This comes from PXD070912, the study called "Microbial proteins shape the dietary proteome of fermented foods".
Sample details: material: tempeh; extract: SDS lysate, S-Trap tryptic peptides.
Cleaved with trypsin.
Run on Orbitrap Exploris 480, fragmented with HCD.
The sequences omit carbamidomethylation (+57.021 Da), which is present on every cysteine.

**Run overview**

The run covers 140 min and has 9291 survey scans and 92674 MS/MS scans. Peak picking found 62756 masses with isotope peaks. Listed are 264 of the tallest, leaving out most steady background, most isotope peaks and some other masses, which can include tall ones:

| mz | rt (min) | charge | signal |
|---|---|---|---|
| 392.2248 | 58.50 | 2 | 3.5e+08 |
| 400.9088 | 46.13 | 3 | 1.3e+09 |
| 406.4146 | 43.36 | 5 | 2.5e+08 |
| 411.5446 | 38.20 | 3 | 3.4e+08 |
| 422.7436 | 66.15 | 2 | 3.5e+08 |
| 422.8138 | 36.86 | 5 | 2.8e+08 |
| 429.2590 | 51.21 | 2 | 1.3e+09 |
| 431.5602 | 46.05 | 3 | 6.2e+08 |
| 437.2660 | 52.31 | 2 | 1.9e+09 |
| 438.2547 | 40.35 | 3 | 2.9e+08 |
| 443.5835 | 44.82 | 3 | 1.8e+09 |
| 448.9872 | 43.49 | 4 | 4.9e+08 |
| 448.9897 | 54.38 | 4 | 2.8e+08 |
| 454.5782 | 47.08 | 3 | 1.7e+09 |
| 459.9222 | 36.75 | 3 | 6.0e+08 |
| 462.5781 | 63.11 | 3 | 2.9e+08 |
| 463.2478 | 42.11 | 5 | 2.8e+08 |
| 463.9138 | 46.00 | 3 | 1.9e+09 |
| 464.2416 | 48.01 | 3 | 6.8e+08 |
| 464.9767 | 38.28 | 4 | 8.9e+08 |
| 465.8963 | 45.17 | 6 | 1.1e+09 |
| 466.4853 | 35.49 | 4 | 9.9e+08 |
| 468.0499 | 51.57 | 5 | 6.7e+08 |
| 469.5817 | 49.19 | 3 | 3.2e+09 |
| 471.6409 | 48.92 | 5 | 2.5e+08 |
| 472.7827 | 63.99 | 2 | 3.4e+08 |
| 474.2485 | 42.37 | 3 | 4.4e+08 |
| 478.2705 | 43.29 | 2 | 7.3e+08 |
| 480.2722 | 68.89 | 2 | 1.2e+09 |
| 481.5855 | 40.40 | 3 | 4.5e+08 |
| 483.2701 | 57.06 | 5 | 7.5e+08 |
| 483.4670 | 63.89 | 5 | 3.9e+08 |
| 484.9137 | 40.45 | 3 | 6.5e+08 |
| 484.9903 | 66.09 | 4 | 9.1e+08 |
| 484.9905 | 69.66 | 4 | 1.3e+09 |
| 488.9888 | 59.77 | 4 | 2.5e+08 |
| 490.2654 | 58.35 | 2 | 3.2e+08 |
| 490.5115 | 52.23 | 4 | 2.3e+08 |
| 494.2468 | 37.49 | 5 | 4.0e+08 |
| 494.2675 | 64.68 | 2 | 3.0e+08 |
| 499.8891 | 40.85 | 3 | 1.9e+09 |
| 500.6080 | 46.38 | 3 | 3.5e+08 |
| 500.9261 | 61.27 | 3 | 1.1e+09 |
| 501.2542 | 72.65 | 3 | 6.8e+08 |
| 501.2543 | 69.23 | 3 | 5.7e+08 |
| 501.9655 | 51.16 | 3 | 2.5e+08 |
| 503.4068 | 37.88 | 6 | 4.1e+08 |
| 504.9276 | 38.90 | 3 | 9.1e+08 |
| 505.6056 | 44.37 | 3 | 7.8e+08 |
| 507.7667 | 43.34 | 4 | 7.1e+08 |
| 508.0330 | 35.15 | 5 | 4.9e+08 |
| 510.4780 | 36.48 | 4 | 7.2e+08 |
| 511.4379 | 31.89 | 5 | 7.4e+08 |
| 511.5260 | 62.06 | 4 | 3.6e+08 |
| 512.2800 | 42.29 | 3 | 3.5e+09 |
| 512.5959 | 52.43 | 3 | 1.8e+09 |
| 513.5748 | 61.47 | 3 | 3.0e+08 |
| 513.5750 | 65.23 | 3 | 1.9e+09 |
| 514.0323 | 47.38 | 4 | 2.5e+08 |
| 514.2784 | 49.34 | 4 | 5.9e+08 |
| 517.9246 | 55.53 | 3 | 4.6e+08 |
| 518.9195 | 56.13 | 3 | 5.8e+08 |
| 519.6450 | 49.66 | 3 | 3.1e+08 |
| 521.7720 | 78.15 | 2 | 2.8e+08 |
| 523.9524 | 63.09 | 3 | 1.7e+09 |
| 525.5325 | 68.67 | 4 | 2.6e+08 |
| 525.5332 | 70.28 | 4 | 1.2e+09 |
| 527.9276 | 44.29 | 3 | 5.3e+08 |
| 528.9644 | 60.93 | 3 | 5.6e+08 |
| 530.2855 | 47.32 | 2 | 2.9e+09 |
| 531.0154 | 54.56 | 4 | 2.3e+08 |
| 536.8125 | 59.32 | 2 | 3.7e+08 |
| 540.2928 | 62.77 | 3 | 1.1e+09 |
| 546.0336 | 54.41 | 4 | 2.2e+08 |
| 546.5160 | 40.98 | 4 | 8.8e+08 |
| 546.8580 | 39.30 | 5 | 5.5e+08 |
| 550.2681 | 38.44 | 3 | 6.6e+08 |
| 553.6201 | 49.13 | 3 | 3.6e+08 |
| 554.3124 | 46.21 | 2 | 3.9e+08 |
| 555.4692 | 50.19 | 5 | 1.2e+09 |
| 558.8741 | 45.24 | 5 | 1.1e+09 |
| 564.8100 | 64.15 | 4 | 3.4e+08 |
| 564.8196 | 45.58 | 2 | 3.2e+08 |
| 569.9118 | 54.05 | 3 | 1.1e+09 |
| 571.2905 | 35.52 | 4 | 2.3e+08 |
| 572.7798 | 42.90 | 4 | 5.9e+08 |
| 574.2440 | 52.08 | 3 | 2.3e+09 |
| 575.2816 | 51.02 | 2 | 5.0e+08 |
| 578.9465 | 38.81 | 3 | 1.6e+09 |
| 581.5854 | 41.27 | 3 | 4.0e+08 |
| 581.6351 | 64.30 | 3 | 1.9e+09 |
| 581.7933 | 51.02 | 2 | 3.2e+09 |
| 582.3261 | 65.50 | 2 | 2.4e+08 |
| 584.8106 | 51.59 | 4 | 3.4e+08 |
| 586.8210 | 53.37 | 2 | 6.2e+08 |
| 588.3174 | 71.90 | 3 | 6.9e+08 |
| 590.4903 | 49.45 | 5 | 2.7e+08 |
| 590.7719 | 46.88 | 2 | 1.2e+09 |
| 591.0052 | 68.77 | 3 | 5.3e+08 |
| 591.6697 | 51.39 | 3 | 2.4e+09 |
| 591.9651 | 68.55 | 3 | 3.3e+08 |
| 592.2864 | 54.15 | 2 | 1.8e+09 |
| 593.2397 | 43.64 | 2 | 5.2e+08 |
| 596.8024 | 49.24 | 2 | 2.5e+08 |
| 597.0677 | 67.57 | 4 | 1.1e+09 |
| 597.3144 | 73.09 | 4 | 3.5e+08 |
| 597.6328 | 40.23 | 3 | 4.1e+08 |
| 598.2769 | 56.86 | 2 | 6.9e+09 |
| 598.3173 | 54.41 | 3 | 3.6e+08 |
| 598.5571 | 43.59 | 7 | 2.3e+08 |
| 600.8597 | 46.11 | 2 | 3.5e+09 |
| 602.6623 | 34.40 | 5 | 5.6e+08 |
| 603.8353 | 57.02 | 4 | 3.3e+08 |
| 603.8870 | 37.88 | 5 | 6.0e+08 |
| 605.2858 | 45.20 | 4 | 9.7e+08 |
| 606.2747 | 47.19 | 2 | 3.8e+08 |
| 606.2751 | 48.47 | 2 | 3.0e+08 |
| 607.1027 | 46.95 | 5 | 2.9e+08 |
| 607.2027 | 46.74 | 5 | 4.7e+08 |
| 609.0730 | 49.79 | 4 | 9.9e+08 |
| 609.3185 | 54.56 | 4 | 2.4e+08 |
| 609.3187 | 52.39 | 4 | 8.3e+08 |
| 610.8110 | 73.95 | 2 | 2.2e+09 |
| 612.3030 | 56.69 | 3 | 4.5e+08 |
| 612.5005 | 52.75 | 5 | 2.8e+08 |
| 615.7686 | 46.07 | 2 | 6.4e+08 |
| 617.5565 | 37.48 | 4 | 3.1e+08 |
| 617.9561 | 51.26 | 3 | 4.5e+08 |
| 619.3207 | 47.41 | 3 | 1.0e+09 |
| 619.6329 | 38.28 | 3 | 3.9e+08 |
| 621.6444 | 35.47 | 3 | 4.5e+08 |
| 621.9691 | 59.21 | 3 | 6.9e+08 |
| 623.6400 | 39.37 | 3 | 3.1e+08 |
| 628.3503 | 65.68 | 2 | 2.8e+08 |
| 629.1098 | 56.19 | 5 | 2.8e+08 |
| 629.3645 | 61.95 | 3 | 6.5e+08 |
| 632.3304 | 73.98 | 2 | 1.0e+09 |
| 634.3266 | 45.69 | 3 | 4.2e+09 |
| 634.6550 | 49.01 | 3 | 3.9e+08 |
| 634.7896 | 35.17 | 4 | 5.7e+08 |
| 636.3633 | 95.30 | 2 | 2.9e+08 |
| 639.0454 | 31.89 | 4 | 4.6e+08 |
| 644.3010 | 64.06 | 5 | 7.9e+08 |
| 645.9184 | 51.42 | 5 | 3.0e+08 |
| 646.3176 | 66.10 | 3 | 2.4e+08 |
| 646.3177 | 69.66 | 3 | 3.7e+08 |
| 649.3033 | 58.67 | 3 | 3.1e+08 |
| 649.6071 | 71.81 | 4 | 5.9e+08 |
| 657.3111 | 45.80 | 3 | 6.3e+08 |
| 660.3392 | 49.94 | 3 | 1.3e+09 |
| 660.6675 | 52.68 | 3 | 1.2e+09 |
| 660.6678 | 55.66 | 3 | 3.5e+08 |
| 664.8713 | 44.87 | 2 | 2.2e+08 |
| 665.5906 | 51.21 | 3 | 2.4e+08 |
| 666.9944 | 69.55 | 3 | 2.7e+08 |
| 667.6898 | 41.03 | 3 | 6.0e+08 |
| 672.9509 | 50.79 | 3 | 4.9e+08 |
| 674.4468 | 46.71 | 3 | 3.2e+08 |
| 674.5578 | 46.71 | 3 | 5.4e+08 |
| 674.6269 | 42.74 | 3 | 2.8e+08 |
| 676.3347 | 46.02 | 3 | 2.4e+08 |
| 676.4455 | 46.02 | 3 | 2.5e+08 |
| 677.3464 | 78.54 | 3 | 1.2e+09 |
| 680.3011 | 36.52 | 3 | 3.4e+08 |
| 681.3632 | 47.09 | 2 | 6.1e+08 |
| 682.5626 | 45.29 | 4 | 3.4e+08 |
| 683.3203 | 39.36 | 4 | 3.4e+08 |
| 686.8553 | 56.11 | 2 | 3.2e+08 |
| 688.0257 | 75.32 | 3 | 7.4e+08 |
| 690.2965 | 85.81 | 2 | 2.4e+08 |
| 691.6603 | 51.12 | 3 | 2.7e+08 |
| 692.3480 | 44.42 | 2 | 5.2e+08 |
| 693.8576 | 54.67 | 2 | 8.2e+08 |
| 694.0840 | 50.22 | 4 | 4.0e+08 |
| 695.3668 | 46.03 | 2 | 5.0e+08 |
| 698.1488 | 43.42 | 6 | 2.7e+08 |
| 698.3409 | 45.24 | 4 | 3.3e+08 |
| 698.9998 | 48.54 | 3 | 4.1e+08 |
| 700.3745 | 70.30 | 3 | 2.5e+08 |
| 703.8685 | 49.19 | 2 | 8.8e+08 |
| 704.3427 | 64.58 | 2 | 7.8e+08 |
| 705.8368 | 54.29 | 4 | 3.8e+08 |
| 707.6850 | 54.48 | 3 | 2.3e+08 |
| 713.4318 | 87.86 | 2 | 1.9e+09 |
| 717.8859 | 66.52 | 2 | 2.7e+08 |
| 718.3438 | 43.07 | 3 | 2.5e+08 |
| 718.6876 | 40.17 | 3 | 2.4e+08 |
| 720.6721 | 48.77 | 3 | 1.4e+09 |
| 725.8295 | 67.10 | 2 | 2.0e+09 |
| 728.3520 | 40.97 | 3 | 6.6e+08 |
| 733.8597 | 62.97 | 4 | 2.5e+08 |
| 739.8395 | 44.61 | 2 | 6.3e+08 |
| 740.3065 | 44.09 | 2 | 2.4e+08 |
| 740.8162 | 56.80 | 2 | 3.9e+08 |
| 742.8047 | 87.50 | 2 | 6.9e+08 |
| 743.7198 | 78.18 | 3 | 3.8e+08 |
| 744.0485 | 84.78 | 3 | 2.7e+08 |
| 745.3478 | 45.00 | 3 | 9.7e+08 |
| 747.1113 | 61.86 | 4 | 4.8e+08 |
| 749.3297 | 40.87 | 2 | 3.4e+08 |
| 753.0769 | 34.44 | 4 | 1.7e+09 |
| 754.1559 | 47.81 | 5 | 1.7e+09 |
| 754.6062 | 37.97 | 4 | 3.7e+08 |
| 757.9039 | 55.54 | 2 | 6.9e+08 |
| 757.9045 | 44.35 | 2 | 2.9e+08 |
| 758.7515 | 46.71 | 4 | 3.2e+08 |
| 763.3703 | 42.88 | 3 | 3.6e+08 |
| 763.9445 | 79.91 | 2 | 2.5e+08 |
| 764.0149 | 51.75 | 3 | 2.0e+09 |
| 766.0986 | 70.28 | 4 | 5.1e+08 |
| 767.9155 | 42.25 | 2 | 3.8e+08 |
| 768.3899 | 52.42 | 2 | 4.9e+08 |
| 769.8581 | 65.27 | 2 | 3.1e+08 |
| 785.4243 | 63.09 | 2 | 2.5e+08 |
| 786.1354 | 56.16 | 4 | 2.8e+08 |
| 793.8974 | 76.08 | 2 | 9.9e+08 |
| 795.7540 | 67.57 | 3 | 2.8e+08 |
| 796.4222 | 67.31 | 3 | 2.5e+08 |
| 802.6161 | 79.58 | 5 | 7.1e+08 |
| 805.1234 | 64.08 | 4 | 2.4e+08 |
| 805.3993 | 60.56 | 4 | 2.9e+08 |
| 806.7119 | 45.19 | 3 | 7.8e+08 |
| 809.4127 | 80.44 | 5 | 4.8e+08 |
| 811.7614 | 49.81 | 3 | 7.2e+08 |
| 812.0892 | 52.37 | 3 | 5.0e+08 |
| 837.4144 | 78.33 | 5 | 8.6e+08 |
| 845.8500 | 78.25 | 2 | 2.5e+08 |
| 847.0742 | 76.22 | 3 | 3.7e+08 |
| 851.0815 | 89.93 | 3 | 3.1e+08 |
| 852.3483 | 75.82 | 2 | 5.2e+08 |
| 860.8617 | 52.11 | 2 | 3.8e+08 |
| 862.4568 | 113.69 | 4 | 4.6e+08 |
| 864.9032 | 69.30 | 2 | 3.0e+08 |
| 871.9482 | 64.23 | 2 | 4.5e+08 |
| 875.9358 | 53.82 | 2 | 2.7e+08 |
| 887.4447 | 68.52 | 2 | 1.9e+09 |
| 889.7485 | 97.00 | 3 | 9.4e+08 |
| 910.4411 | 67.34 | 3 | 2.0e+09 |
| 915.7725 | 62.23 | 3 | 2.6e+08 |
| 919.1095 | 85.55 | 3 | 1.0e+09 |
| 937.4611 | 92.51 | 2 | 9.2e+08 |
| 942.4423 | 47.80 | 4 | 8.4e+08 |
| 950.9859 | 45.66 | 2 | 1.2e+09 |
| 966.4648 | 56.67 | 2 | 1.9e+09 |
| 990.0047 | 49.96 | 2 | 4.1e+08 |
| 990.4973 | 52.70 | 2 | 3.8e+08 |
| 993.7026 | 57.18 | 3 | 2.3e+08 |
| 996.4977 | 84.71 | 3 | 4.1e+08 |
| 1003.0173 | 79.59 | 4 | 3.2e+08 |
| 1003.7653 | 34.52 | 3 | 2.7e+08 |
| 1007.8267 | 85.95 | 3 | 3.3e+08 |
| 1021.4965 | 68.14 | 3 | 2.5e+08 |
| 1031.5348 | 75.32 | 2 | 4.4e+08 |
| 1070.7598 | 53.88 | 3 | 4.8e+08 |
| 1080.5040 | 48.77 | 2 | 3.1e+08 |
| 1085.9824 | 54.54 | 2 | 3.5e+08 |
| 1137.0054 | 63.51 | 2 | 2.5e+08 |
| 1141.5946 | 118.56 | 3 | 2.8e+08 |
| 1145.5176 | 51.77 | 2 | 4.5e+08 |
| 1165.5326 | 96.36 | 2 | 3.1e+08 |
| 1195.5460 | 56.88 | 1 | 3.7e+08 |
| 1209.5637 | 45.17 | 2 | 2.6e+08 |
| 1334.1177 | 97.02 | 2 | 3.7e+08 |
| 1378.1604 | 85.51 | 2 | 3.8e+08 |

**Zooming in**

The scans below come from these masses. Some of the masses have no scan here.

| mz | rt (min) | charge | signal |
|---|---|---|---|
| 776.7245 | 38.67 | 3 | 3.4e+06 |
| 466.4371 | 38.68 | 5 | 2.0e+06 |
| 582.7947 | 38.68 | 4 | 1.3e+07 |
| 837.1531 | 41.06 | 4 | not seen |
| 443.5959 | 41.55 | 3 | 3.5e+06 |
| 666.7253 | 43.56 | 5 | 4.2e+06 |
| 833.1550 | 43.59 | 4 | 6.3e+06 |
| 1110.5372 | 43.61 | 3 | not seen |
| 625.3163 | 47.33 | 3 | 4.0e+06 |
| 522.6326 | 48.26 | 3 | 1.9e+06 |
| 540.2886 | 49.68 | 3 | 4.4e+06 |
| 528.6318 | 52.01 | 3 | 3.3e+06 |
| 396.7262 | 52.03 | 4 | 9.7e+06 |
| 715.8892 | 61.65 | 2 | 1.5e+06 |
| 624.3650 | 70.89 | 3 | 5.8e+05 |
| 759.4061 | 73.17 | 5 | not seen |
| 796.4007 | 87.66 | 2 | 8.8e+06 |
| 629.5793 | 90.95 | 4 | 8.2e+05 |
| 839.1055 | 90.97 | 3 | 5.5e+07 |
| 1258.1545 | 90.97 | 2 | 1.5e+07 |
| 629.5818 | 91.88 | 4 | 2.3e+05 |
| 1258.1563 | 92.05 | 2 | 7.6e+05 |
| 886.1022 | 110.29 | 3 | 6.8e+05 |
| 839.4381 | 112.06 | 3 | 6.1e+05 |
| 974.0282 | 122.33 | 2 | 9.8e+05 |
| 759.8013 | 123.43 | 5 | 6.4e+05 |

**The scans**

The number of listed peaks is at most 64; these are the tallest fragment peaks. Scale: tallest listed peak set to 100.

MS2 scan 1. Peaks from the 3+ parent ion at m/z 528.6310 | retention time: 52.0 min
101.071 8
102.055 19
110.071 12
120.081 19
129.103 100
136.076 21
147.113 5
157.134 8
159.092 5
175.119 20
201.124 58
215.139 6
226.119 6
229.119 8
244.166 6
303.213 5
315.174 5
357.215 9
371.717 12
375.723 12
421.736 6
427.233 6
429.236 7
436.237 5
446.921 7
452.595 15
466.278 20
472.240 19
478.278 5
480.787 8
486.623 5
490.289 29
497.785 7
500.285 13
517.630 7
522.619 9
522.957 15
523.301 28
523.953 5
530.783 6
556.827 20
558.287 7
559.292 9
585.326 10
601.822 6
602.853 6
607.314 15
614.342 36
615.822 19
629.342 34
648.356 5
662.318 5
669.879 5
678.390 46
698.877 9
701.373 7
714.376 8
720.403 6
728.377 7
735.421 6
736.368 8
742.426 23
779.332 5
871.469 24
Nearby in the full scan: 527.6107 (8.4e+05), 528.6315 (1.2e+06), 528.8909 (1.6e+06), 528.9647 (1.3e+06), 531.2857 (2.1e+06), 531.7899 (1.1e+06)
Shortlist:
  DLKDIKELYYKR (confidence 99%)
Fragment matches: 201.12 is a2 | 678.39 is y10++ | 614.34 is y9++ | 629.34 is y4 | 490.29 is y11+++ | 871.47 is y6 | 742.43 is y5 | 136.08 is Y immonium | 175.12 is y1 | 556.83 is y8++ | 466.28 is y3 | 102.06 is E immonium | 472.24 is b4 | 522.96 is p-NH3+++ | 452.60 is y10+++ | 500.29 is y7++ | 371.72 is y5++ | 585.33 is b5 | 357.22 is b3 | 229.12 is b2 | 427.23 is y6-H2O++ | 421.74 is b7++ | 303.21 is y2 | 478.28 is b8++ | 315.17 is y4++ | 436.24 is y6++ | 669.88 is y10-NH3++

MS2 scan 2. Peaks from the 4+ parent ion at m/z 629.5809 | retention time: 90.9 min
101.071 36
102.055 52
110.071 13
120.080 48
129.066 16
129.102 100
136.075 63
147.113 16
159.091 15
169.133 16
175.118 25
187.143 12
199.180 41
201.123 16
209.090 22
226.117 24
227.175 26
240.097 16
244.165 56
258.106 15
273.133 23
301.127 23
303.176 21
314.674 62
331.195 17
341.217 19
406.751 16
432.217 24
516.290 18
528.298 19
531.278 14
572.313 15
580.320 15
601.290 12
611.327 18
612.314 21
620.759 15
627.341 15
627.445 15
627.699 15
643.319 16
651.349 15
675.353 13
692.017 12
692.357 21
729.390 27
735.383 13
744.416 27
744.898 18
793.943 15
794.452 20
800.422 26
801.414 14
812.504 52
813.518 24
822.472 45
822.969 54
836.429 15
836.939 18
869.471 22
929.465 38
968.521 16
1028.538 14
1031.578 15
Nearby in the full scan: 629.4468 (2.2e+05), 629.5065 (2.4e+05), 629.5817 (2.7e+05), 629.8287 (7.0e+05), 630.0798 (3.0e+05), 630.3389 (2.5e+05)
Shortlist:
  IITEAVGGQVVEQYVEATPVEAGR (confidence 99%)
Fragment matches: 136.08 is Y immonium | 314.67 is y6++ | 102.06 is E immonium | 199.18 is a2 | 929.47 is y9 | 101.07 is Q immonium | 729.39 is y7 | 227.18 is b2 | 800.42 is y8 | 175.12 is y1 | 432.22 is y4 | 869.47 is b9 | 303.18 is y3 | 528.30 is b5 | 240.10 is int. EAG-H2O | 258.11 is int. EAG | 1028.54 is y10

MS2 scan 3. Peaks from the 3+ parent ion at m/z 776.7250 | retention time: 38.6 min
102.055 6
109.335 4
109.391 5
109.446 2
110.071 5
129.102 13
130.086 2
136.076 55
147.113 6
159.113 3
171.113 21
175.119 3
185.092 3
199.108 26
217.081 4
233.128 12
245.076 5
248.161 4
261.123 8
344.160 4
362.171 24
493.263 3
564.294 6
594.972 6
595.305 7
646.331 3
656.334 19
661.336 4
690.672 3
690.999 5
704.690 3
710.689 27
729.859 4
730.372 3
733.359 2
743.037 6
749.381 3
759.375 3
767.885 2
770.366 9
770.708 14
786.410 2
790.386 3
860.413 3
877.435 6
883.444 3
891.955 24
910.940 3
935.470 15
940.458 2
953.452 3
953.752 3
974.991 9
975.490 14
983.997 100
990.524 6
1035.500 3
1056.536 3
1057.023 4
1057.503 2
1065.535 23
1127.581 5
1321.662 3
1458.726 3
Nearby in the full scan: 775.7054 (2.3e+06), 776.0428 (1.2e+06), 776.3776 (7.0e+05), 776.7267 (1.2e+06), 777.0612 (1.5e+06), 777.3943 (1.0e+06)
Shortlist:
  TPYPSPNIHGHHLQQQSSATK (confidence 99%)
Fragment matches: 984.00 is y18++ | 136.08 is Y immonium | 710.69 is y19+++ | 199.11 is b2 | 891.96 is y16++ | 362.17 is b3 | 1065.54 is y19++ | 171.11 is a2 | 656.33 is y18+++ | 935.47 is y17++ | 975.49 is y18-NH3++ | 129.10 is y1-H2O | 233.13 is int. PY-CO | 974.99 is y18-H2O++ | 261.12 is int. PY | 564.29 is y10++ | 147.11 is y1 | 990.52 is y9 | 743.04 is y20+++ | 877.44 is y8 | 110.07 is H immonium | 1127.58 is y10 | 248.16 is y2 | 661.34 is y12++ | 1057.02 is y19-NH3++ | 729.86 is y13++ | 344.16 is b3-H2O | 1321.66 is y12 | 860.41 is y8-NH3 | 493.26 is y5 | 646.33 is int. PSPNIH | 749.38 is y7 | 953.45 is b17-NH3++ | 883.44 is y16-NH3++ | 1458.73 is y13 | 790.39 is b14++ | 185.09 is int. PS | 786.41 is y14++ | 130.09 is y1-NH3

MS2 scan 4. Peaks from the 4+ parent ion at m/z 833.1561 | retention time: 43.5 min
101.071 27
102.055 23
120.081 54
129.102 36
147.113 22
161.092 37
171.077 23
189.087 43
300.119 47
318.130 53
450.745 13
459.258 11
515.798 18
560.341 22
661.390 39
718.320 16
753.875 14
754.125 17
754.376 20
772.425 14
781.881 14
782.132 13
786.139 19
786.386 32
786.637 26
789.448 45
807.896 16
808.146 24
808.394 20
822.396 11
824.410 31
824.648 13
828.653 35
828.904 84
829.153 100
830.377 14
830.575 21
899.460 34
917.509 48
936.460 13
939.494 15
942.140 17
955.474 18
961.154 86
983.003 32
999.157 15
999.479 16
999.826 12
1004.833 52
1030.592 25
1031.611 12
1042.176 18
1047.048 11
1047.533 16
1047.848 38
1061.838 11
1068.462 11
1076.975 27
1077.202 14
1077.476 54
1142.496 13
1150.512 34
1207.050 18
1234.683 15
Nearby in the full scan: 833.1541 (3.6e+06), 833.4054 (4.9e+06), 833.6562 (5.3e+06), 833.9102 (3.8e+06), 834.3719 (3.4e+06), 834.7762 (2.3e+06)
Shortlist:
  TSEMGQSTKESAQSGKDNTQGFLQQTGEKVK (confidence 99%)
Fragment matches: 829.15 is p-NH3++++ iso1 | 961.15 is y27+++ | 828.90 is p-NH3++++ | 120.08 is F immonium | 1077.48 is b21++ iso1 | 318.13 is b3 | 1004.83 is y28+++ | 917.51 is y8 | 300.12 is b3-H2O | 789.45 is y7 | 189.09 is b2 | 661.39 is y6 | 1047.85 is y29+++ | 161.09 is a2 | 129.10 is y1-H2O | 828.65 is p-H2O++++ | 1150.51 is b22++ | 899.46 is y25+++ | 786.39 is y29++++ iso1 | 983.00 is y18++ | 1076.98 is b21++ | 101.07 is Q immonium | 786.64 is y29++++ iso2 | 1030.59 is y9 | 808.15 is y30++++ iso1 | 102.06 is E immonium | 171.08 is b2-H2O | 147.11 is y1 | 560.34 is y5 | 808.39 is y30++++ iso2 | 754.38 is y28++++ iso2 | 786.14 is y29++++ | 515.80 is y9++ | 1207.05 is b23++ | 754.13 is y28++++ iso1 | 942.14 is y26+++ | 807.90 is y30++++ | 718.32 is b21+++ | 939.49 is y17++ | 1234.68 is y11 | 772.43 is y7-NH3 | 753.88 is y28++++ | 450.75 is y8-NH3++ | 1061.84 is b30+++ | 1047.05 is y19++ | 1068.46 is b21-NH3++ | 459.26 is y8++

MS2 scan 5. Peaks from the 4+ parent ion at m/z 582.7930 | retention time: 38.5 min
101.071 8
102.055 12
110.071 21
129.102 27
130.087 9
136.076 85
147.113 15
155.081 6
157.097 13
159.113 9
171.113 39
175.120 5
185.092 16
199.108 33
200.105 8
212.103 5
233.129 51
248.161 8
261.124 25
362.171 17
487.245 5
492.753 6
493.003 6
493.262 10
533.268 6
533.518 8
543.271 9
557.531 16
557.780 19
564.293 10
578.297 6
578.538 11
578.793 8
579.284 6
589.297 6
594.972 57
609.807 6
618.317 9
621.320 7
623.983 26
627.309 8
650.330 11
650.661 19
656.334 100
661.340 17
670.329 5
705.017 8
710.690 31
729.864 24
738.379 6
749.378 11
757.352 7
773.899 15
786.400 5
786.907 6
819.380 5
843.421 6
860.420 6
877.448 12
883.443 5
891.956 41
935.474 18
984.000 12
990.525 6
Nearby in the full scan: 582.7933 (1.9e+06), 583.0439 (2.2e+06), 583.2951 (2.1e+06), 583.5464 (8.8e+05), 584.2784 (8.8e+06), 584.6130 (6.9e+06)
The same neutral mass as scan 3, at another charge and at about the same time. Recurring here: scan 3's y12++, y13++, y14++, y16++, y17++, y18++, y18+++ and y19+++.
Shortlist:
  TPYPSPNIHGHHLQQQSSATK (confidence 99%)
Fragment matches: 656.33 is y18+++ | 136.08 is Y immonium | 594.97 is y16+++ | 233.13 is int. PY-CO | 891.96 is y16++ | 171.11 is a2 | 199.11 is b2 | 710.69 is y19+++ | 129.10 is y1-H2O | 623.98 is y17+++ | 261.12 is int. PY | 729.86 is y13++ | 110.07 is H immonium | 557.78 is y20++++ iso1 | 935.47 is y17++ | 362.17 is b3 | 661.34 is y12++ | 557.53 is y20++++ | 185.09 is int. PS | 147.11 is y1 | 157.10 is int. PS-CO | 984.00 is y18++ | 877.45 is y8 | 749.38 is y7 | 578.54 is p-NH3++++ | 564.29 is y10++ | 493.26 is y5 | 130.09 is y1-NH3 | 533.52 is y19++++ iso1 | 248.16 is y2 | 578.79 is p-NH3++++ iso1 | 101.07 is Q immonium | 621.32 is y6 | 757.35 is b7 | 860.42 is y8-NH3 | 533.27 is y19++++ | 843.42 is y15++ | 786.91 is y14++ iso1 | 990.53 is y9 | 578.30 is p-H2O++++ | 212.10 is int. PN | 786.40 is y14++ | 883.44 is y16-NH3++ | 487.25 is y9-NH3++

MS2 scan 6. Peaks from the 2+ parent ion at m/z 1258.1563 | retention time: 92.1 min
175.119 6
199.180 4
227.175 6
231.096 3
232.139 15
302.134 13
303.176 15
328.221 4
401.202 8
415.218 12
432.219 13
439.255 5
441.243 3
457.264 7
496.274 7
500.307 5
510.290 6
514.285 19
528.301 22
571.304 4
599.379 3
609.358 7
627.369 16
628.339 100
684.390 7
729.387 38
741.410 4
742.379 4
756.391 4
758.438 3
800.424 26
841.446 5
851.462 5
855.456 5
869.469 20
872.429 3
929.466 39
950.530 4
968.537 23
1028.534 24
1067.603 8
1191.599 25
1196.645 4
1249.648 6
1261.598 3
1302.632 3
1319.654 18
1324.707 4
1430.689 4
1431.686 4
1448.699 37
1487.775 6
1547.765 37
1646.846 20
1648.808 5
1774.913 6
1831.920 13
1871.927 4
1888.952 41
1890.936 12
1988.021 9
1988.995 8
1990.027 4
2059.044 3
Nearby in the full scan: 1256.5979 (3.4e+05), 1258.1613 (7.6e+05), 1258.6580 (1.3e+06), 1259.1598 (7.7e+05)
The same neutral mass as scan 2, in a different charge state. Recurring here: that scan's b9, y1, y3, y4, y7, y8, y9 and y10.
Shortlist:
  IITEAVGGQVVEQYVEATPVEAGR (confidence 99%)
Fragment matches: 628.34 is y6 | 929.47 is y9 | 729.39 is y7 | 1547.77 is y14 | 1448.70 is y13 | 800.42 is y8 | 1191.60 is y11 | 1028.53 is y10 | 968.54 is b10 | 528.30 is b5 | 1646.85 is y15 | 869.47 is b9 | 1319.65 is y12 | 627.37 is b6 | 303.18 is y3 | 232.14 is y2 | 432.22 is y4 | 1831.92 is y17 | 302.13 is int. TEA | 415.22 is int. ITEA | 1067.60 is b11 | 401.20 is int. TEAV | 609.36 is b6-H2O | 684.39 is b7 | 457.26 is b4 | 227.18 is b2 | 1249.65 is p-NH3++ | 510.29 is b5-H2O | 175.12 is y1 | 1487.78 is b14 | 851.46 is b9-H2O | 439.26 is b4-H2O | 500.31 is a5 | 1196.65 is b12 | 199.18 is a2 | 328.22 is b3 | 741.41 is b8 | 1324.71 is b13 | 950.53 is b10-H2O | 1431.69 is y13-H2O iso1 | 1430.69 is y13-H2O | 599.38 is a6 | 2059.04 is y20 | 231.10 is int. TE | 1302.63 is y12-NH3

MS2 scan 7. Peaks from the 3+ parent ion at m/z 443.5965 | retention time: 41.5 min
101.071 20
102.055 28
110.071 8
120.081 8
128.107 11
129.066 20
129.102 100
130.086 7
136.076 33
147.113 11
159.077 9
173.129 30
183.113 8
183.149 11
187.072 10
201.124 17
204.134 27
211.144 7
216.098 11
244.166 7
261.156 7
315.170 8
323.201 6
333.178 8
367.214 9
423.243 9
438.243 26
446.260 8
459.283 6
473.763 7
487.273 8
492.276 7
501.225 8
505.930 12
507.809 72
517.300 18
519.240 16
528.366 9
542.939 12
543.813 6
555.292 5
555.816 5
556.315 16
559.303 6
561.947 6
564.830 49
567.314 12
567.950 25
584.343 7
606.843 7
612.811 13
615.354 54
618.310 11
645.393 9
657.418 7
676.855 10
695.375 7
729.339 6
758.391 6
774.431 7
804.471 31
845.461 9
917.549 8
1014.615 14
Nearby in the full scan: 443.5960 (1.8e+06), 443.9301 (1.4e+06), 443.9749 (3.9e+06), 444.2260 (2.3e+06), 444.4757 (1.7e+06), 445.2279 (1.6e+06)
Shortlist:
  VTNPLFEKRPK (confidence 99%)
Fragment matches: 129.10 is y1-H2O | 507.81 is y8++ | 615.35 is y10++ | 564.83 is y9++ | 804.47 is y6 | 173.13 is a2 | 102.06 is E immonium | 201.12 is b2 | 556.32 is y9-NH3++ | 1014.62 is y8 | 147.11 is y1 | 528.37 is y4 | 315.17 is b3 | 120.08 is F immonium | 183.11 is b2-H2O | 130.09 is y1-NH3 | 244.17 is y2 | 606.84 is y10-NH3++ | 459.28 is y7++
Likely also present: AGEYKDYTAEKAIEGK, 4+, precursor 443.97. Ions: 129.07 is b2 | 204.13 is y2 | 333.18 is y3 | 446.26 is y4 | 517.30 is y5 | 645.39 is y6

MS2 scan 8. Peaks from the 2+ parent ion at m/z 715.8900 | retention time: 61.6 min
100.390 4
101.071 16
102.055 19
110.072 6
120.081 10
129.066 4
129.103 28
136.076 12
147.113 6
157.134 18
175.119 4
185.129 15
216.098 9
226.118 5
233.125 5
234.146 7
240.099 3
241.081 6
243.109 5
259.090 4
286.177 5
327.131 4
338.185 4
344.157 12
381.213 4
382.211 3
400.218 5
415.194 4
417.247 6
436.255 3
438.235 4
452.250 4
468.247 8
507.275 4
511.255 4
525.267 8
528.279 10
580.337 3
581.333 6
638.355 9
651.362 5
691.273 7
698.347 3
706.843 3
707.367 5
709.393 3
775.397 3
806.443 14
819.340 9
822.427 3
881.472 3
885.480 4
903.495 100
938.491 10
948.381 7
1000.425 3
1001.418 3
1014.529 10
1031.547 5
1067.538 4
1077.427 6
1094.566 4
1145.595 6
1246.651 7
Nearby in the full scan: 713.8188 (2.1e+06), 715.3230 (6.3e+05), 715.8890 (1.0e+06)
Shortlist:
  AITNQPPQISFSK (confidence 99%)
Fragment matches: 903.50 is y8 | 129.10 is y1-H2O | 157.13 is a2 | 101.07 is Q immonium | 185.13 is b2 | 806.44 is y7 | 344.16 is int. TNQ | 120.08 is F immonium | 1014.53 is y9-NH3 | 528.28 is b5 | 216.10 is int. TN | 468.25 is y4 | 234.15 is y2 | 1246.65 is y11 | 147.11 is y1 | 581.33 is y5 | 1145.60 is y10 | 286.18 is b3 | 243.11 is int. NQ | 1031.55 is y9 | 226.12 is int. QP | 400.22 is b4 | 707.37 is p-NH3++ | 452.25 is y8++ | 511.26 is b5-NH3 | 507.28 is y9-H2O++ | 381.21 is y3 | 885.48 is y8-H2O | 382.21 is b4-H2O | 709.39 is y6 | 436.26 is int. PPQI

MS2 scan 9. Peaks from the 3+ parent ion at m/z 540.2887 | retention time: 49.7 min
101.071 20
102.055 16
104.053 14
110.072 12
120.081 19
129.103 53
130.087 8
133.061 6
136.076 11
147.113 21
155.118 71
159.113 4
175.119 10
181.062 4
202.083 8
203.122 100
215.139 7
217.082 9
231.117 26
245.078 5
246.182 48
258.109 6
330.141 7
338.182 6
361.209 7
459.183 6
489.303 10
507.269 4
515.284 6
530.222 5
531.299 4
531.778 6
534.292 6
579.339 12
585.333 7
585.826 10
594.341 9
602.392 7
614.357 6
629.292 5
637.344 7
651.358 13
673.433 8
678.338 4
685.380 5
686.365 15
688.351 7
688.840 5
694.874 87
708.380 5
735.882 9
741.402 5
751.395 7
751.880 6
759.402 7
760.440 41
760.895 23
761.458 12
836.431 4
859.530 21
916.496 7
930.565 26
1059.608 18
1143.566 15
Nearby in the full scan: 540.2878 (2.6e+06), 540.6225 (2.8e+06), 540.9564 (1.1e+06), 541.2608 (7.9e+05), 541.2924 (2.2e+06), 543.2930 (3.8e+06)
Shortlist:
  VMSNQEAVSAIKDVK (confidence 99%)
Fragment matches: 203.12 is a2 | 694.87 is y13++ | 129.10 is y1-H2O | 246.18 is y2 | 231.12 is b2 | 930.57 is y9 | 147.11 is y1 | 859.53 is y8 | 101.07 is Q immonium | 1059.61 is y10 | 102.06 is E immonium | 686.37 is y13-NH3++ | 104.05 is M immonium | 651.36 is y12++ | 489.30 is y4 | 585.83 is y11-NH3++ | 594.34 is y11++ | 673.43 is y6 | 130.09 is y1-NH3 | 202.08 is int. SN | 330.14 is int. SNQ | 361.21 is y3 | 585.33 is y11-H2O++ | 602.39 is y5 | 751.40 is y14-H2O++ | 459.18 is int. SNQE | 258.11 is int. QE | 751.88 is y14-NH3++ | 678.34 is b13-H2O++ | 507.27 is y14+++

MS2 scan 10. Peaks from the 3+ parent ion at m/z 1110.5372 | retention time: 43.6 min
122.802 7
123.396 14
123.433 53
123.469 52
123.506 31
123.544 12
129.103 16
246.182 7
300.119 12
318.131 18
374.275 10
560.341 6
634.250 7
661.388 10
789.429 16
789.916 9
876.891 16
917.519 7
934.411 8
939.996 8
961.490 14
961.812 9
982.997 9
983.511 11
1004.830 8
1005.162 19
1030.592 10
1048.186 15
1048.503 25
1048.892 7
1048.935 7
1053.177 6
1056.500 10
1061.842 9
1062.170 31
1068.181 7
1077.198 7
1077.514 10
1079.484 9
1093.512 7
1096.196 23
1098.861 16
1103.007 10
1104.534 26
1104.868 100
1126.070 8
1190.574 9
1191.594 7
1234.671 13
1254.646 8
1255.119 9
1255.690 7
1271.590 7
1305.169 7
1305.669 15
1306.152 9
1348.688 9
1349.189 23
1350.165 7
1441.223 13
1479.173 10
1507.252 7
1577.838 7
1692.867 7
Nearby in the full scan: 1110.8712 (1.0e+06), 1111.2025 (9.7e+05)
The same neutral mass as scan 4, in a different charge state and at about the same time. Shared peaks include scan 4's b3, y5, y6, y8, y9, y11, y18++ and y28+++.
Shortlist:
  TSEMGQSTKESAQSGKDNTQGFLQQTGEKVK (confidence 99%)
Fragment matches: 1104.87 is p-NH3+++ | 1104.53 is p-H2O+++ | 1349.19 is y25++ iso1 | 1005.16 is y28+++ iso1 | 318.13 is b3 | 789.43 is y14++ | 129.10 is y1-H2O | 876.89 is b17++ | 1305.67 is y24++ iso1 | 1234.67 is y11 | 1441.22 is y27++ | 300.12 is b3-H2O | 1030.59 is y9 | 661.39 is y6 | 374.28 is y3 | 1348.69 is y25++ | 1079.48 is b10 | 1190.57 is y22++ | 983.00 is y18++ | 1004.83 is y28+++ | 1126.07 is y21++ | 1254.65 is y23++ | 917.52 is y8 | 1305.17 is y24++ | 1577.84 is y14 | 1692.87 is y15 | 634.25 is b6 | 246.18 is y2 | 560.34 is y5

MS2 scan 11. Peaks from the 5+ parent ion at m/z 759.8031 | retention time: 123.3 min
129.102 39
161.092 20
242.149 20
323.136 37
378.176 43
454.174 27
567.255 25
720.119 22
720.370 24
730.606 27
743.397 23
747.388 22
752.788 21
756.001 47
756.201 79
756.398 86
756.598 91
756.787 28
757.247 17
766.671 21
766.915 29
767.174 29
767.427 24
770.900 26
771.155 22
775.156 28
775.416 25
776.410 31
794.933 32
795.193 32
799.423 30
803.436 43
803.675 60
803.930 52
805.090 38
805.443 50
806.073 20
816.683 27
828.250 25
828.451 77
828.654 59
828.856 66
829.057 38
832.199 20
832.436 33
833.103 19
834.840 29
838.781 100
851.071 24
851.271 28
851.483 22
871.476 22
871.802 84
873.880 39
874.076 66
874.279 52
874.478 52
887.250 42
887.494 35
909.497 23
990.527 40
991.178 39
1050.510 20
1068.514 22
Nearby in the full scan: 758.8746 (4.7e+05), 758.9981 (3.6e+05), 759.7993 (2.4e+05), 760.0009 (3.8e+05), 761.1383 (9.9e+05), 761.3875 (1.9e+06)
Shortlist:
  QPNMILQGDAIVTSSGKLQLNKVDEN(deam)GTPKPSSLGR as its M+1 isotope (confidence 50%)
  none of these (confidence 50%)
Fragment matches: 838.78 is y24+++ | 756.60 is p-NH3^5 iso2 | 756.40 is p-NH3^5 iso1 | 871.80 is y25+++ | 756.20 is p-NH3^5 | 756.00 is p-H2O^5 | 990.53 is y29+++ | 805.09 is y23+++ | 323.14 is b3-NH3 | 454.17 is b4-NH3 | 567.26 is b5-NH3 | 720.37 is y14-H2O++ | 909.50 is y26+++ | 1068.51 is b10 | 1050.51 is b10-H2O

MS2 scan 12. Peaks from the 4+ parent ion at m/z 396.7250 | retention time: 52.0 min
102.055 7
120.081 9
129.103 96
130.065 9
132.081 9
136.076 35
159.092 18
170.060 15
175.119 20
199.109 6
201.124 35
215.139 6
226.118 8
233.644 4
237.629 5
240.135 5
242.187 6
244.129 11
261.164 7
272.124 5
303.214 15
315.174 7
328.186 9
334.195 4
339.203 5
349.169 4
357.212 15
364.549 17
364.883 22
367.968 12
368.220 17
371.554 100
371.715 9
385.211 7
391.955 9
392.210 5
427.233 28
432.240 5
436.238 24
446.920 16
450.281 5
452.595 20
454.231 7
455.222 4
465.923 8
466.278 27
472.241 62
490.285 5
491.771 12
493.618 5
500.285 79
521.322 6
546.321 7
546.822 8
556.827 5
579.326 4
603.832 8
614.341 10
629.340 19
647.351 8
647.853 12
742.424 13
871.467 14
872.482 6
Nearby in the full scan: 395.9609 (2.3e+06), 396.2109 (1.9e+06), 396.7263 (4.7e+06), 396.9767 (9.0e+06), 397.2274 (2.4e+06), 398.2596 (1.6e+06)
Same neutral mass as scan 1, at another charge and at about the same time. The peaks in common include that scan's y5++, y6, y6++, y7++, y8++, y9++, y10+++ and y11+++.
Shortlist:
  DLKDIKELYYKR (confidence 99%)
Fragment matches: 371.55 is y8+++ | 500.29 is y7++ | 472.24 is b4 | 136.08 is Y immonium | 201.12 is a2 | 427.23 is y6-H2O++ | 466.28 is y3 | 436.24 is y6++ | 175.12 is y1 | 452.60 is y10+++ | 629.34 is y4 | 368.22 is y11++++ iso1 | 303.21 is y2 | 357.21 is b3 | 871.47 is y6 | 742.42 is y5 | 491.77 is y7-NH3++ | 367.97 is y11++++ | 244.13 is int. KD | 614.34 is y9++ | 371.72 is y5++ | 315.17 is y4++ | 454.23 is b4-H2O | 102.06 is E immonium | 242.19 is int. LK | 490.29 is y11+++ | 556.83 is y8++ | 339.20 is b3-H2O | 233.64 is y3++

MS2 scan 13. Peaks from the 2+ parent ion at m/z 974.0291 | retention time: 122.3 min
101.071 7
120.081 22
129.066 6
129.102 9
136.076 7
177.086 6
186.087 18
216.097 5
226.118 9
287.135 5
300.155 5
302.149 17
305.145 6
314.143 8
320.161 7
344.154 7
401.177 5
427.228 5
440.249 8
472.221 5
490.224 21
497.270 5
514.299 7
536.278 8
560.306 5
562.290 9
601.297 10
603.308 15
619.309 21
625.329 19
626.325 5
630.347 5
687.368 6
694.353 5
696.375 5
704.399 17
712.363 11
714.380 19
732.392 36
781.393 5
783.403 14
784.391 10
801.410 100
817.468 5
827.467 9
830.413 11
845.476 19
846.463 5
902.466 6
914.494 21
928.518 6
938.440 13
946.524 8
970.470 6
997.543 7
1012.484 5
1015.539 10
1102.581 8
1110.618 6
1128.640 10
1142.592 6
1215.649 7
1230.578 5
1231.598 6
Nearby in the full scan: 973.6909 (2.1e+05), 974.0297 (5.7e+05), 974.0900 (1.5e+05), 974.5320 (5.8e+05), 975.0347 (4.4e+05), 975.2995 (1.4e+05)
Shortlist:
  ATFLEGIITSLPTLGAGQSA (confidence 99%)
Fragment matches: 801.41 is y9 | 732.39 is b7 | 120.08 is F immonium | 914.49 is y10 | 490.22 is y6 | 619.31 is b6 | 714.38 is b7-H2O | 845.48 is b8 | 186.09 is int. GQ | 704.40 is a7 | 302.15 is b3-H2O | 603.31 is y7 | 783.40 is y9-H2O | 601.30 is b6-H2O | 1015.54 is b10-H2O | 1128.64 is b11-H2O | 784.39 is y9-NH3 | 827.47 is b8-H2O | 562.29 is b5 | 946.52 is b9 | 1102.58 is y12 | 440.25 is int. PTLGA | 101.07 is Q immonium | 320.16 is b3 | 344.15 is y4-H2O | 1215.65 is y13 | 928.52 is b9-H2O | 177.09 is y2 | 305.15 is y3 | 129.07 is int. GA | 216.10 is int. QS | 287.14 is y3-H2O | 300.16 is int. LEG | 497.27 is int. PTLGAG | 472.22 is y6-H2O

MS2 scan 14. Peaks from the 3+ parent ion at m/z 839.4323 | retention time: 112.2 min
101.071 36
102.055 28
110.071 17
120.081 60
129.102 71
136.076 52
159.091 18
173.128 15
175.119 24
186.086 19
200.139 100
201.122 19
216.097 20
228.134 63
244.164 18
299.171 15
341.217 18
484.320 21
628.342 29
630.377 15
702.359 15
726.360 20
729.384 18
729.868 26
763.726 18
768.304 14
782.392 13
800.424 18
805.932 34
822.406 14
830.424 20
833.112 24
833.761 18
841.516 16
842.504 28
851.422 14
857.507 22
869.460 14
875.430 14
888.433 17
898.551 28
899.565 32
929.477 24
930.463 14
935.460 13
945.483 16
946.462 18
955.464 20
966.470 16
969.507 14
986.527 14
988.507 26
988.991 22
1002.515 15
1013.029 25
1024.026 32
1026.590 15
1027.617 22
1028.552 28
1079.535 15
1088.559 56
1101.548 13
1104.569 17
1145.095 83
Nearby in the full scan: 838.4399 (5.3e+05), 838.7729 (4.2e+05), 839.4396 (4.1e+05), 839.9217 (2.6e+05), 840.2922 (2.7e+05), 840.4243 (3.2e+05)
Shortlist:
  IITEAVGGQVVEQ(deam)YVEATPVEAGR (confidence 40%)
  IITEAVGGQVVEQYVEATPVEAGR as its M+1 isotope (confidence 15%)
  NILEASYDTKFEEINKVLFSR (confidence 10%)
  IITEAVGGQ(deam)VVEQYVEATPVEAGR (confidence 10%)
  none of these (confidence 25%)
Fragment matches (top candidate): 136.08 is Y immonium | 101.07 is Q immonium | 628.34 is y6 | 102.06 is E immonium | 1028.55 is y10 | 929.48 is y9 | 175.12 is y1 | 729.38 is y7 | 800.42 is y8 | 833.76 is p-NH3+++ | 888.43 is y16++ | 945.48 is y18++ | 869.46 is b9

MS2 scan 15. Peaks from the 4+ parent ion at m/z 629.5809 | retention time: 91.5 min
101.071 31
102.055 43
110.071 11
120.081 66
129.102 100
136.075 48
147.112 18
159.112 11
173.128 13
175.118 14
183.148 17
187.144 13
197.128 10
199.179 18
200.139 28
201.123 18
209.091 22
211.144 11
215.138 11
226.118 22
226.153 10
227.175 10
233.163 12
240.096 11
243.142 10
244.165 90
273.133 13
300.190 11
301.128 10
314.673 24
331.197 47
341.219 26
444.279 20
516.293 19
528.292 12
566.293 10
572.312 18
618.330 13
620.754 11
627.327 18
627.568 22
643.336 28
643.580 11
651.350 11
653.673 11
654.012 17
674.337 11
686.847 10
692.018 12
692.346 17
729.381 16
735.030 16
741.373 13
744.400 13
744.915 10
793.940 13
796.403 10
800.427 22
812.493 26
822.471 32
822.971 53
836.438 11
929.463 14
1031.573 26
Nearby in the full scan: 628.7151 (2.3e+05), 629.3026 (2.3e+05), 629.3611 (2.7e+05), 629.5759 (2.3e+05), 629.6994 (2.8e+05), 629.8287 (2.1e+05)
Same precursor as scan 2. The peaks in common include scan 2's b2, y1, y6++, y7, y8 and y9.
Shortlist:
  IITEAVGGQVVEQYVEATPVEAGR (confidence 90%)
Fragment matches: 136.08 is Y immonium | 102.06 is E immonium | 101.07 is Q immonium | 314.67 is y6++ | 800.43 is y8 | 199.18 is a2 | 729.38 is y7 | 929.46 is y9 | 175.12 is y1 | 227.18 is b2

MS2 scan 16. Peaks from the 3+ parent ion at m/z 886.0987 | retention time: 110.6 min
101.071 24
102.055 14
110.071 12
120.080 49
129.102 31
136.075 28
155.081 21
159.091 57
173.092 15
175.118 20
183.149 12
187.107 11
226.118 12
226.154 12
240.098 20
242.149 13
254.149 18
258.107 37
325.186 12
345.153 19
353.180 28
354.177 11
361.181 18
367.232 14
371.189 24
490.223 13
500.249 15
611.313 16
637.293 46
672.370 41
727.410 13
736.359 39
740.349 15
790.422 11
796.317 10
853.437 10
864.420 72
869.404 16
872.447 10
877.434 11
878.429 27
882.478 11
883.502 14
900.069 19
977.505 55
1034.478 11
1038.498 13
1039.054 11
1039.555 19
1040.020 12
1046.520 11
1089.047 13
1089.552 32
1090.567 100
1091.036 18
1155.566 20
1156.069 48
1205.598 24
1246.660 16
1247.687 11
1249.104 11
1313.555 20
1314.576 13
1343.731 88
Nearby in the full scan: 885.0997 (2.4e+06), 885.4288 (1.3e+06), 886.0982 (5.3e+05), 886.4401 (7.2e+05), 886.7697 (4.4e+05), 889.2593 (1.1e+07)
Shortlist:
  EQIFSTYSDNQPGVLIQVFEGER (confidence 99%)
Fragment matches: 1343.73 is y12 | 864.42 is y7 | 977.51 is y8 | 120.08 is F immonium | 637.29 is y5 | 672.37 is y12++ | 736.36 is y6 | 258.11 is b2 | 136.08 is Y immonium | 353.18 is b3-H2O | 371.19 is b3 | 101.07 is Q immonium | 155.08 is int. PG | 240.10 is b2-H2O | 1313.56 is b11 | 175.12 is y1 | 254.15 is int. PGV | 361.18 is y3 | 1246.66 is y11 | 869.40 is b7 | 500.25 is b4-H2O | 102.06 is a1 | 367.23 is int. PGVL | 490.22 is y4 | 242.15 is int. QI | 226.12 is int. QP

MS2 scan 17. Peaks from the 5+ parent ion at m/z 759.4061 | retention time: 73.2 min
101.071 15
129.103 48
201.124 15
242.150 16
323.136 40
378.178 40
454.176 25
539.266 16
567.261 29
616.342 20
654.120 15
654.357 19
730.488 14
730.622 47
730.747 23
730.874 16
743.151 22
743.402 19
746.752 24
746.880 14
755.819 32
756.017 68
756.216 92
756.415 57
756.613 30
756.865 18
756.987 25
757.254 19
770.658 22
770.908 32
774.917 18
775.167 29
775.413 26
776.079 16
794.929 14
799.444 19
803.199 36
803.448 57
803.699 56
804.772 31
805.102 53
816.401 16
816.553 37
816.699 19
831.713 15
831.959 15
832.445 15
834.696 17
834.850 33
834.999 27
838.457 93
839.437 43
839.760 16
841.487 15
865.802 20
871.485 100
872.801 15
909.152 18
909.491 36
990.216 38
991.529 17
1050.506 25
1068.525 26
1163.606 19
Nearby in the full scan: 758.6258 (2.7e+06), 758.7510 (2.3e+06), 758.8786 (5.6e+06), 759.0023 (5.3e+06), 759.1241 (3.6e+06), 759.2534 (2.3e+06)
Shortlist:
  QPNMILQGDAIVTSSGKLQLNKVDENGTPKPSSLGR (confidence 60%)
  none of these (confidence 40%)
Fragment matches: 871.49 is y25+++ | 838.46 is y24+++ | 805.10 is y23+++ iso1 | 323.14 is b3-NH3 | 990.22 is y29+++ | 804.77 is y23+++ | 567.26 is b5-NH3 | 1068.53 is b10 | 1050.51 is b10-H2O | 454.18 is b4-NH3 | 746.75 is y21+++ | 616.34 is y6 | 1163.61 is b11-H2O | 991.53 is b19++ | 841.49 is y8 | 101.07 is a1

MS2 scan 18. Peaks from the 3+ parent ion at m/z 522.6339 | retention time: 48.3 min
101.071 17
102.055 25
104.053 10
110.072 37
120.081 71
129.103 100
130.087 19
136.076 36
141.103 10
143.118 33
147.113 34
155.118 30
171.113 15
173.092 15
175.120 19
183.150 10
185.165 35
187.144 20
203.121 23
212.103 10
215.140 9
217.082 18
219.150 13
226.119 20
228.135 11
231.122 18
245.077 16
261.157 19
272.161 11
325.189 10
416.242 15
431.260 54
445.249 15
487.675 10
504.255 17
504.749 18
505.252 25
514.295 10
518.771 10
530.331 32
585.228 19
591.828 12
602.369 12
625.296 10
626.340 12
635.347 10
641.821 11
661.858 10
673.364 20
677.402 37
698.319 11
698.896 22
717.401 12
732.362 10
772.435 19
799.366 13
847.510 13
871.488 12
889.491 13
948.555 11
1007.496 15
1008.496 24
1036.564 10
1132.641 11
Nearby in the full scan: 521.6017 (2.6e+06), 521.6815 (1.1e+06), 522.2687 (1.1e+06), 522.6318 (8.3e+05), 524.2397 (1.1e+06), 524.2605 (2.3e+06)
Shortlist:
  APKHPSTGLFVGLNK (confidence 99%)
Fragment matches: 129.10 is y1-H2O | 120.08 is F immonium | 431.26 is y4 | 677.40 is y6 | 110.07 is H immonium | 147.11 is y1 | 530.33 is y5 | 261.16 is y2 | 130.09 is y1-NH3 | 416.24 is b4-H2O | 445.25 is b9++ | 889.49 is b9 | 847.51 is y8 | 871.49 is b9-H2O | 1132.64 is y11 | 948.56 is y9 | 272.16 is int. TGL | 1036.56 is b10 | 141.10 is a2 | 635.35 is y12++

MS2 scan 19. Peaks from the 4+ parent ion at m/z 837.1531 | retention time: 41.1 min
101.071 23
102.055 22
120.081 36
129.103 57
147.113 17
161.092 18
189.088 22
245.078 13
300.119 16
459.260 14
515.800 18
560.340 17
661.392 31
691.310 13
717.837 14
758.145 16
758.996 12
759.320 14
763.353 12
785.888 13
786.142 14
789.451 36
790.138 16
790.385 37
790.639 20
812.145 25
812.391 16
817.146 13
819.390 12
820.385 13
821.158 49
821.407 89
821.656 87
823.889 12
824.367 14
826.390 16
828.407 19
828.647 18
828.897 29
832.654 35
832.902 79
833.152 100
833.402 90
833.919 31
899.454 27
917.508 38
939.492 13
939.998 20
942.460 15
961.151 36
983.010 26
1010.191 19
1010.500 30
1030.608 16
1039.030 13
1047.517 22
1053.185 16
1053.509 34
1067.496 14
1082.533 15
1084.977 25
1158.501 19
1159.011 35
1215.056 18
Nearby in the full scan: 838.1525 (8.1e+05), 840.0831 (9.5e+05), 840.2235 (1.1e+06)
Against scan 4, the neutral mass is about 15.99 Da heavier. Shared peaks include that scan's y8, y8++, y9, y9++, y17++, y18++, y25+++ and y27+++. Moved by the same mass, divided by the ion's charge: scan 4's b21++ to 1084.98, b22++ to 1158.50, b23++ to 1215.06, y29+++ to 1053.19, y29++++ to 790.14.
Shortlist:
  TSEM(ox)GQSTKESAQSGKDNTQGFLQQTGEKVK (confidence 90%)
Fragment matches: 833.15 is p-NH3++++ iso1 | 833.40 is p-NH3++++ iso2 | 821.41 is p-CH4SO++++ iso1 | 821.66 is p-CH4SO++++ iso2 | 832.90 is p-NH3++++ | 129.10 is y1-H2O | 821.16 is p-CH4SO++++ | 917.51 is y8 | 790.39 is y29++++ iso1 | 789.45 is y7 | 120.08 is F immonium | 961.15 is y27+++ | 832.65 is p-H2O++++ | 1159.01 is b22++ iso1 | 661.39 is y6 | 899.45 is y25+++ | 983.01 is y18++ | 1084.98 is b21++ | 101.07 is Q immonium | 189.09 is b2 | 102.06 is E immonium | 940.00 is y17++ iso1 | 790.64 is y29++++ iso2 | 1158.50 is b22++ | 1215.06 is b23++ | 515.80 is y9++ | 161.09 is a2 | 560.34 is y5 | 147.11 is y1 | 300.12 is b3-H2O | 790.14 is y29++++ | 1053.19 is y29+++ | 1030.61 is y9 | 459.26 is y8++ | 939.49 is y17++ | 691.31 is b13++

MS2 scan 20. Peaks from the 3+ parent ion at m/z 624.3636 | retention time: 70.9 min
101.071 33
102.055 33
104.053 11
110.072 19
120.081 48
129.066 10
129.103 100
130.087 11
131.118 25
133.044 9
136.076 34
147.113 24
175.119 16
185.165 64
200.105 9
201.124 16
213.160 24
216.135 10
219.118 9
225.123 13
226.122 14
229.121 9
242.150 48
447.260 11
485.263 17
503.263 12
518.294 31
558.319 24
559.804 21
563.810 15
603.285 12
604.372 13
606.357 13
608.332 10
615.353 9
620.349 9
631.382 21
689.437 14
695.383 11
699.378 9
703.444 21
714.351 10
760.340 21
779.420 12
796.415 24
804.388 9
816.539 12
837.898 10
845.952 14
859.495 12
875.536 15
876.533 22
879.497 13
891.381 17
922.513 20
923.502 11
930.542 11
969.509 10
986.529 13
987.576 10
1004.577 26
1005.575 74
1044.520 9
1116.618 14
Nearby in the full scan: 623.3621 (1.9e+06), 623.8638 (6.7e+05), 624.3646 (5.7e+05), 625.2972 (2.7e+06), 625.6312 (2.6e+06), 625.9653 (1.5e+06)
Shortlist:
  LDQDKVKLADILAGATAK as its M+1 isotope (confidence 99%)
Fragment matches: 129.10 is y1-H2O | 101.07 is Q immonium | 518.29 is y6 | 147.11 is y1 | 631.38 is y7 | 201.12 is a2 | 563.81 is b10++ | 859.50 is y9 | 447.26 is y5 | 130.09 is y1-NH3 | 923.50 is b8-NH3 | 930.54 is y10 | 620.35 is b11++ | 699.38 is b6 | 229.12 is b2

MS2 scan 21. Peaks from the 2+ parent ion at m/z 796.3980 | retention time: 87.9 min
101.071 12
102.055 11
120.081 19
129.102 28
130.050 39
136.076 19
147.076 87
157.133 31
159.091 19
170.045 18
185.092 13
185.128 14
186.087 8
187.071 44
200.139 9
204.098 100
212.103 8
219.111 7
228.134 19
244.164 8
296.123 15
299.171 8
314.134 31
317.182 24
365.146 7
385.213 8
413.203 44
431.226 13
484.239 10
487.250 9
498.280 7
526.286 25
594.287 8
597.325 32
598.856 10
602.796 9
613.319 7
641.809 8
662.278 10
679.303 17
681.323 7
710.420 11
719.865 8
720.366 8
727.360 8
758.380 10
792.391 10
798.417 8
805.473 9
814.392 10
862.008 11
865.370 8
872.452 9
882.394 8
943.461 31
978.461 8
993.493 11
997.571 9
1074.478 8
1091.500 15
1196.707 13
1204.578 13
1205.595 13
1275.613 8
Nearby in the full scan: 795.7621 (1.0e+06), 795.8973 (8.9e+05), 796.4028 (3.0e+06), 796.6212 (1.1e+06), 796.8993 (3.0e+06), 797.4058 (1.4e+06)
Shortlist:
  AIPSEVLSNSYNLGQ (confidence 99%)
Fragment matches: 204.10 is y2 | 147.08 is y1 | 187.07 is y2-NH3 | 413.20 is int. PSEV | 130.05 is y1-NH3 | 597.33 is b6 | 157.13 is a2 | 314.13 is int. PSE | 526.29 is int. PSEVL | 317.18 is y3 | 136.08 is Y immonium | 228.13 is int. NL | 296.12 is int. PSE-H2O | 185.13 is b2 | 185.09 is int. PS | 1205.60 is y11-H2O | 431.23 is y4 | 101.07 is Q immonium | 102.06 is E immonium | 710.42 is b7 | 200.14 is int. NL-CO | 299.17 is y3-H2O | 594.29 is y5 | 865.37 is y8-NH3 | 882.39 is y8 | 1275.61 is b12 | 978.46 is y9-NH3 | 186.09 is y2-H2O | 613.32 is int. PSEVLS | 681.32 is y6 | 365.15 is int. NSY

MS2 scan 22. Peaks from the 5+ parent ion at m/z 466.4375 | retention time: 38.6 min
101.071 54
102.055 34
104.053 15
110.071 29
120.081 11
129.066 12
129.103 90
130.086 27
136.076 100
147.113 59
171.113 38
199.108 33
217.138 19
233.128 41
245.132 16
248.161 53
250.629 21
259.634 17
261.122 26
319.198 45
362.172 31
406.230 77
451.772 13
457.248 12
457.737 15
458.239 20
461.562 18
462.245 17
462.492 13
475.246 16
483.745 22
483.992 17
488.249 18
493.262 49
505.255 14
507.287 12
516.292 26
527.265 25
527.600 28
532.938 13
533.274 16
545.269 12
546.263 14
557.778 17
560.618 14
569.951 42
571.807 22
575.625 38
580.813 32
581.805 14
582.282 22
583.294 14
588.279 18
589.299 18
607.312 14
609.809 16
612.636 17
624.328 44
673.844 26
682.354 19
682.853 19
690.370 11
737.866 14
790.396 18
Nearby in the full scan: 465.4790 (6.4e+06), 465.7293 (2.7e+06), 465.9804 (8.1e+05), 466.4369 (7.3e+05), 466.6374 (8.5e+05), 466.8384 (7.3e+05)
Same neutral mass as scan 3, in a different charge state and at about the same time. Shared peaks include scan 3's b2, b3, b14++, y1, y2 and y5.
Shortlist:
  TPYPSPNIHGHHLQQQSSATK (confidence 99%)
Fragment matches: 136.08 is Y immonium | 129.10 is y1-H2O | 406.23 is y4 | 147.11 is y1 | 101.07 is Q immonium | 248.16 is y2 | 493.26 is y5 | 319.20 is y3 | 569.95 is b15+++ | 171.11 is a2 | 199.11 is b2 | 362.17 is b3 | 110.07 is H immonium | 527.60 is b14+++ iso1 | 130.09 is y1-NH3 | 527.27 is b14+++ | 790.40 is b14++ | 612.64 is b16+++ | 462.25 is int. PNIH

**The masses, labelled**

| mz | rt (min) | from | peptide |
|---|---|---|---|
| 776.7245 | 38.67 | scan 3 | TPYPSPNIHGHHLQQQSSATK |
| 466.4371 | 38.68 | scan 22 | TPYPSPNIHGHHLQQQSSATK |
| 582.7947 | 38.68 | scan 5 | TPYPSPNIHGHHLQQQSSATK |
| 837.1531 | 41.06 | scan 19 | TSEM(ox)GQSTKESAQSGKDNTQGFLQQTGEKVK |
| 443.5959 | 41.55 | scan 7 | VTNPLFEKRPK |
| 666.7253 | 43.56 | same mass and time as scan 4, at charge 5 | TSEMGQSTKESAQSGKDNTQGFLQQTGEKVK |
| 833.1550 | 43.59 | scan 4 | TSEMGQSTKESAQSGKDNTQGFLQQTGEKVK |
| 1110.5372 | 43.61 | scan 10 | TSEMGQSTKESAQSGKDNTQGFLQQTGEKVK |
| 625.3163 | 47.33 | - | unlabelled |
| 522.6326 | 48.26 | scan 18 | APKHPSTGLFVGLNK |
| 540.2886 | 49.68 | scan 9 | VMSNQEAVSAIKDVK |
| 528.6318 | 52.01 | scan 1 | DLKDIKELYYKR |
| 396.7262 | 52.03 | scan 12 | DLKDIKELYYKR |
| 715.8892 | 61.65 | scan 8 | AITNQPPQISFSK |
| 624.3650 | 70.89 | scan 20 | LDQDKVKLADILAGATAK as its M+1 isotope |
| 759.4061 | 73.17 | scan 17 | QPNMILQGDAIVTSSGKLQLNKVDENGTPKPSSLGR (uncertain) |
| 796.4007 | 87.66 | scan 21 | AIPSEVLSNSYNLGQ |
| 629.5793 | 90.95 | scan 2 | IITEAVGGQVVEQYVEATPVEAGR |
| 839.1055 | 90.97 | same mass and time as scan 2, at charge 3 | IITEAVGGQVVEQYVEATPVEAGR |
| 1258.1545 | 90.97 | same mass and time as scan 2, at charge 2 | IITEAVGGQVVEQYVEATPVEAGR |
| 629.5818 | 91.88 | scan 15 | IITEAVGGQVVEQYVEATPVEAGR |
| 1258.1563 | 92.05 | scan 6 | IITEAVGGQVVEQYVEATPVEAGR |
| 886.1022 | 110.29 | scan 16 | EQIFSTYSDNQPGVLIQVFEGER |
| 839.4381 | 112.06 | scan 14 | IITEAVGGQVVEQ(deam)YVEATPVEAGR (only a guess) |
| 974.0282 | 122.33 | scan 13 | ATFLEGIITSLPTLGAGQSA |
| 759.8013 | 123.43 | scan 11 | QPNMILQGDAIVTSSGKLQLNKVDEN(deam)GTPKPSSLGR as its M+1 isotope (uncertain) |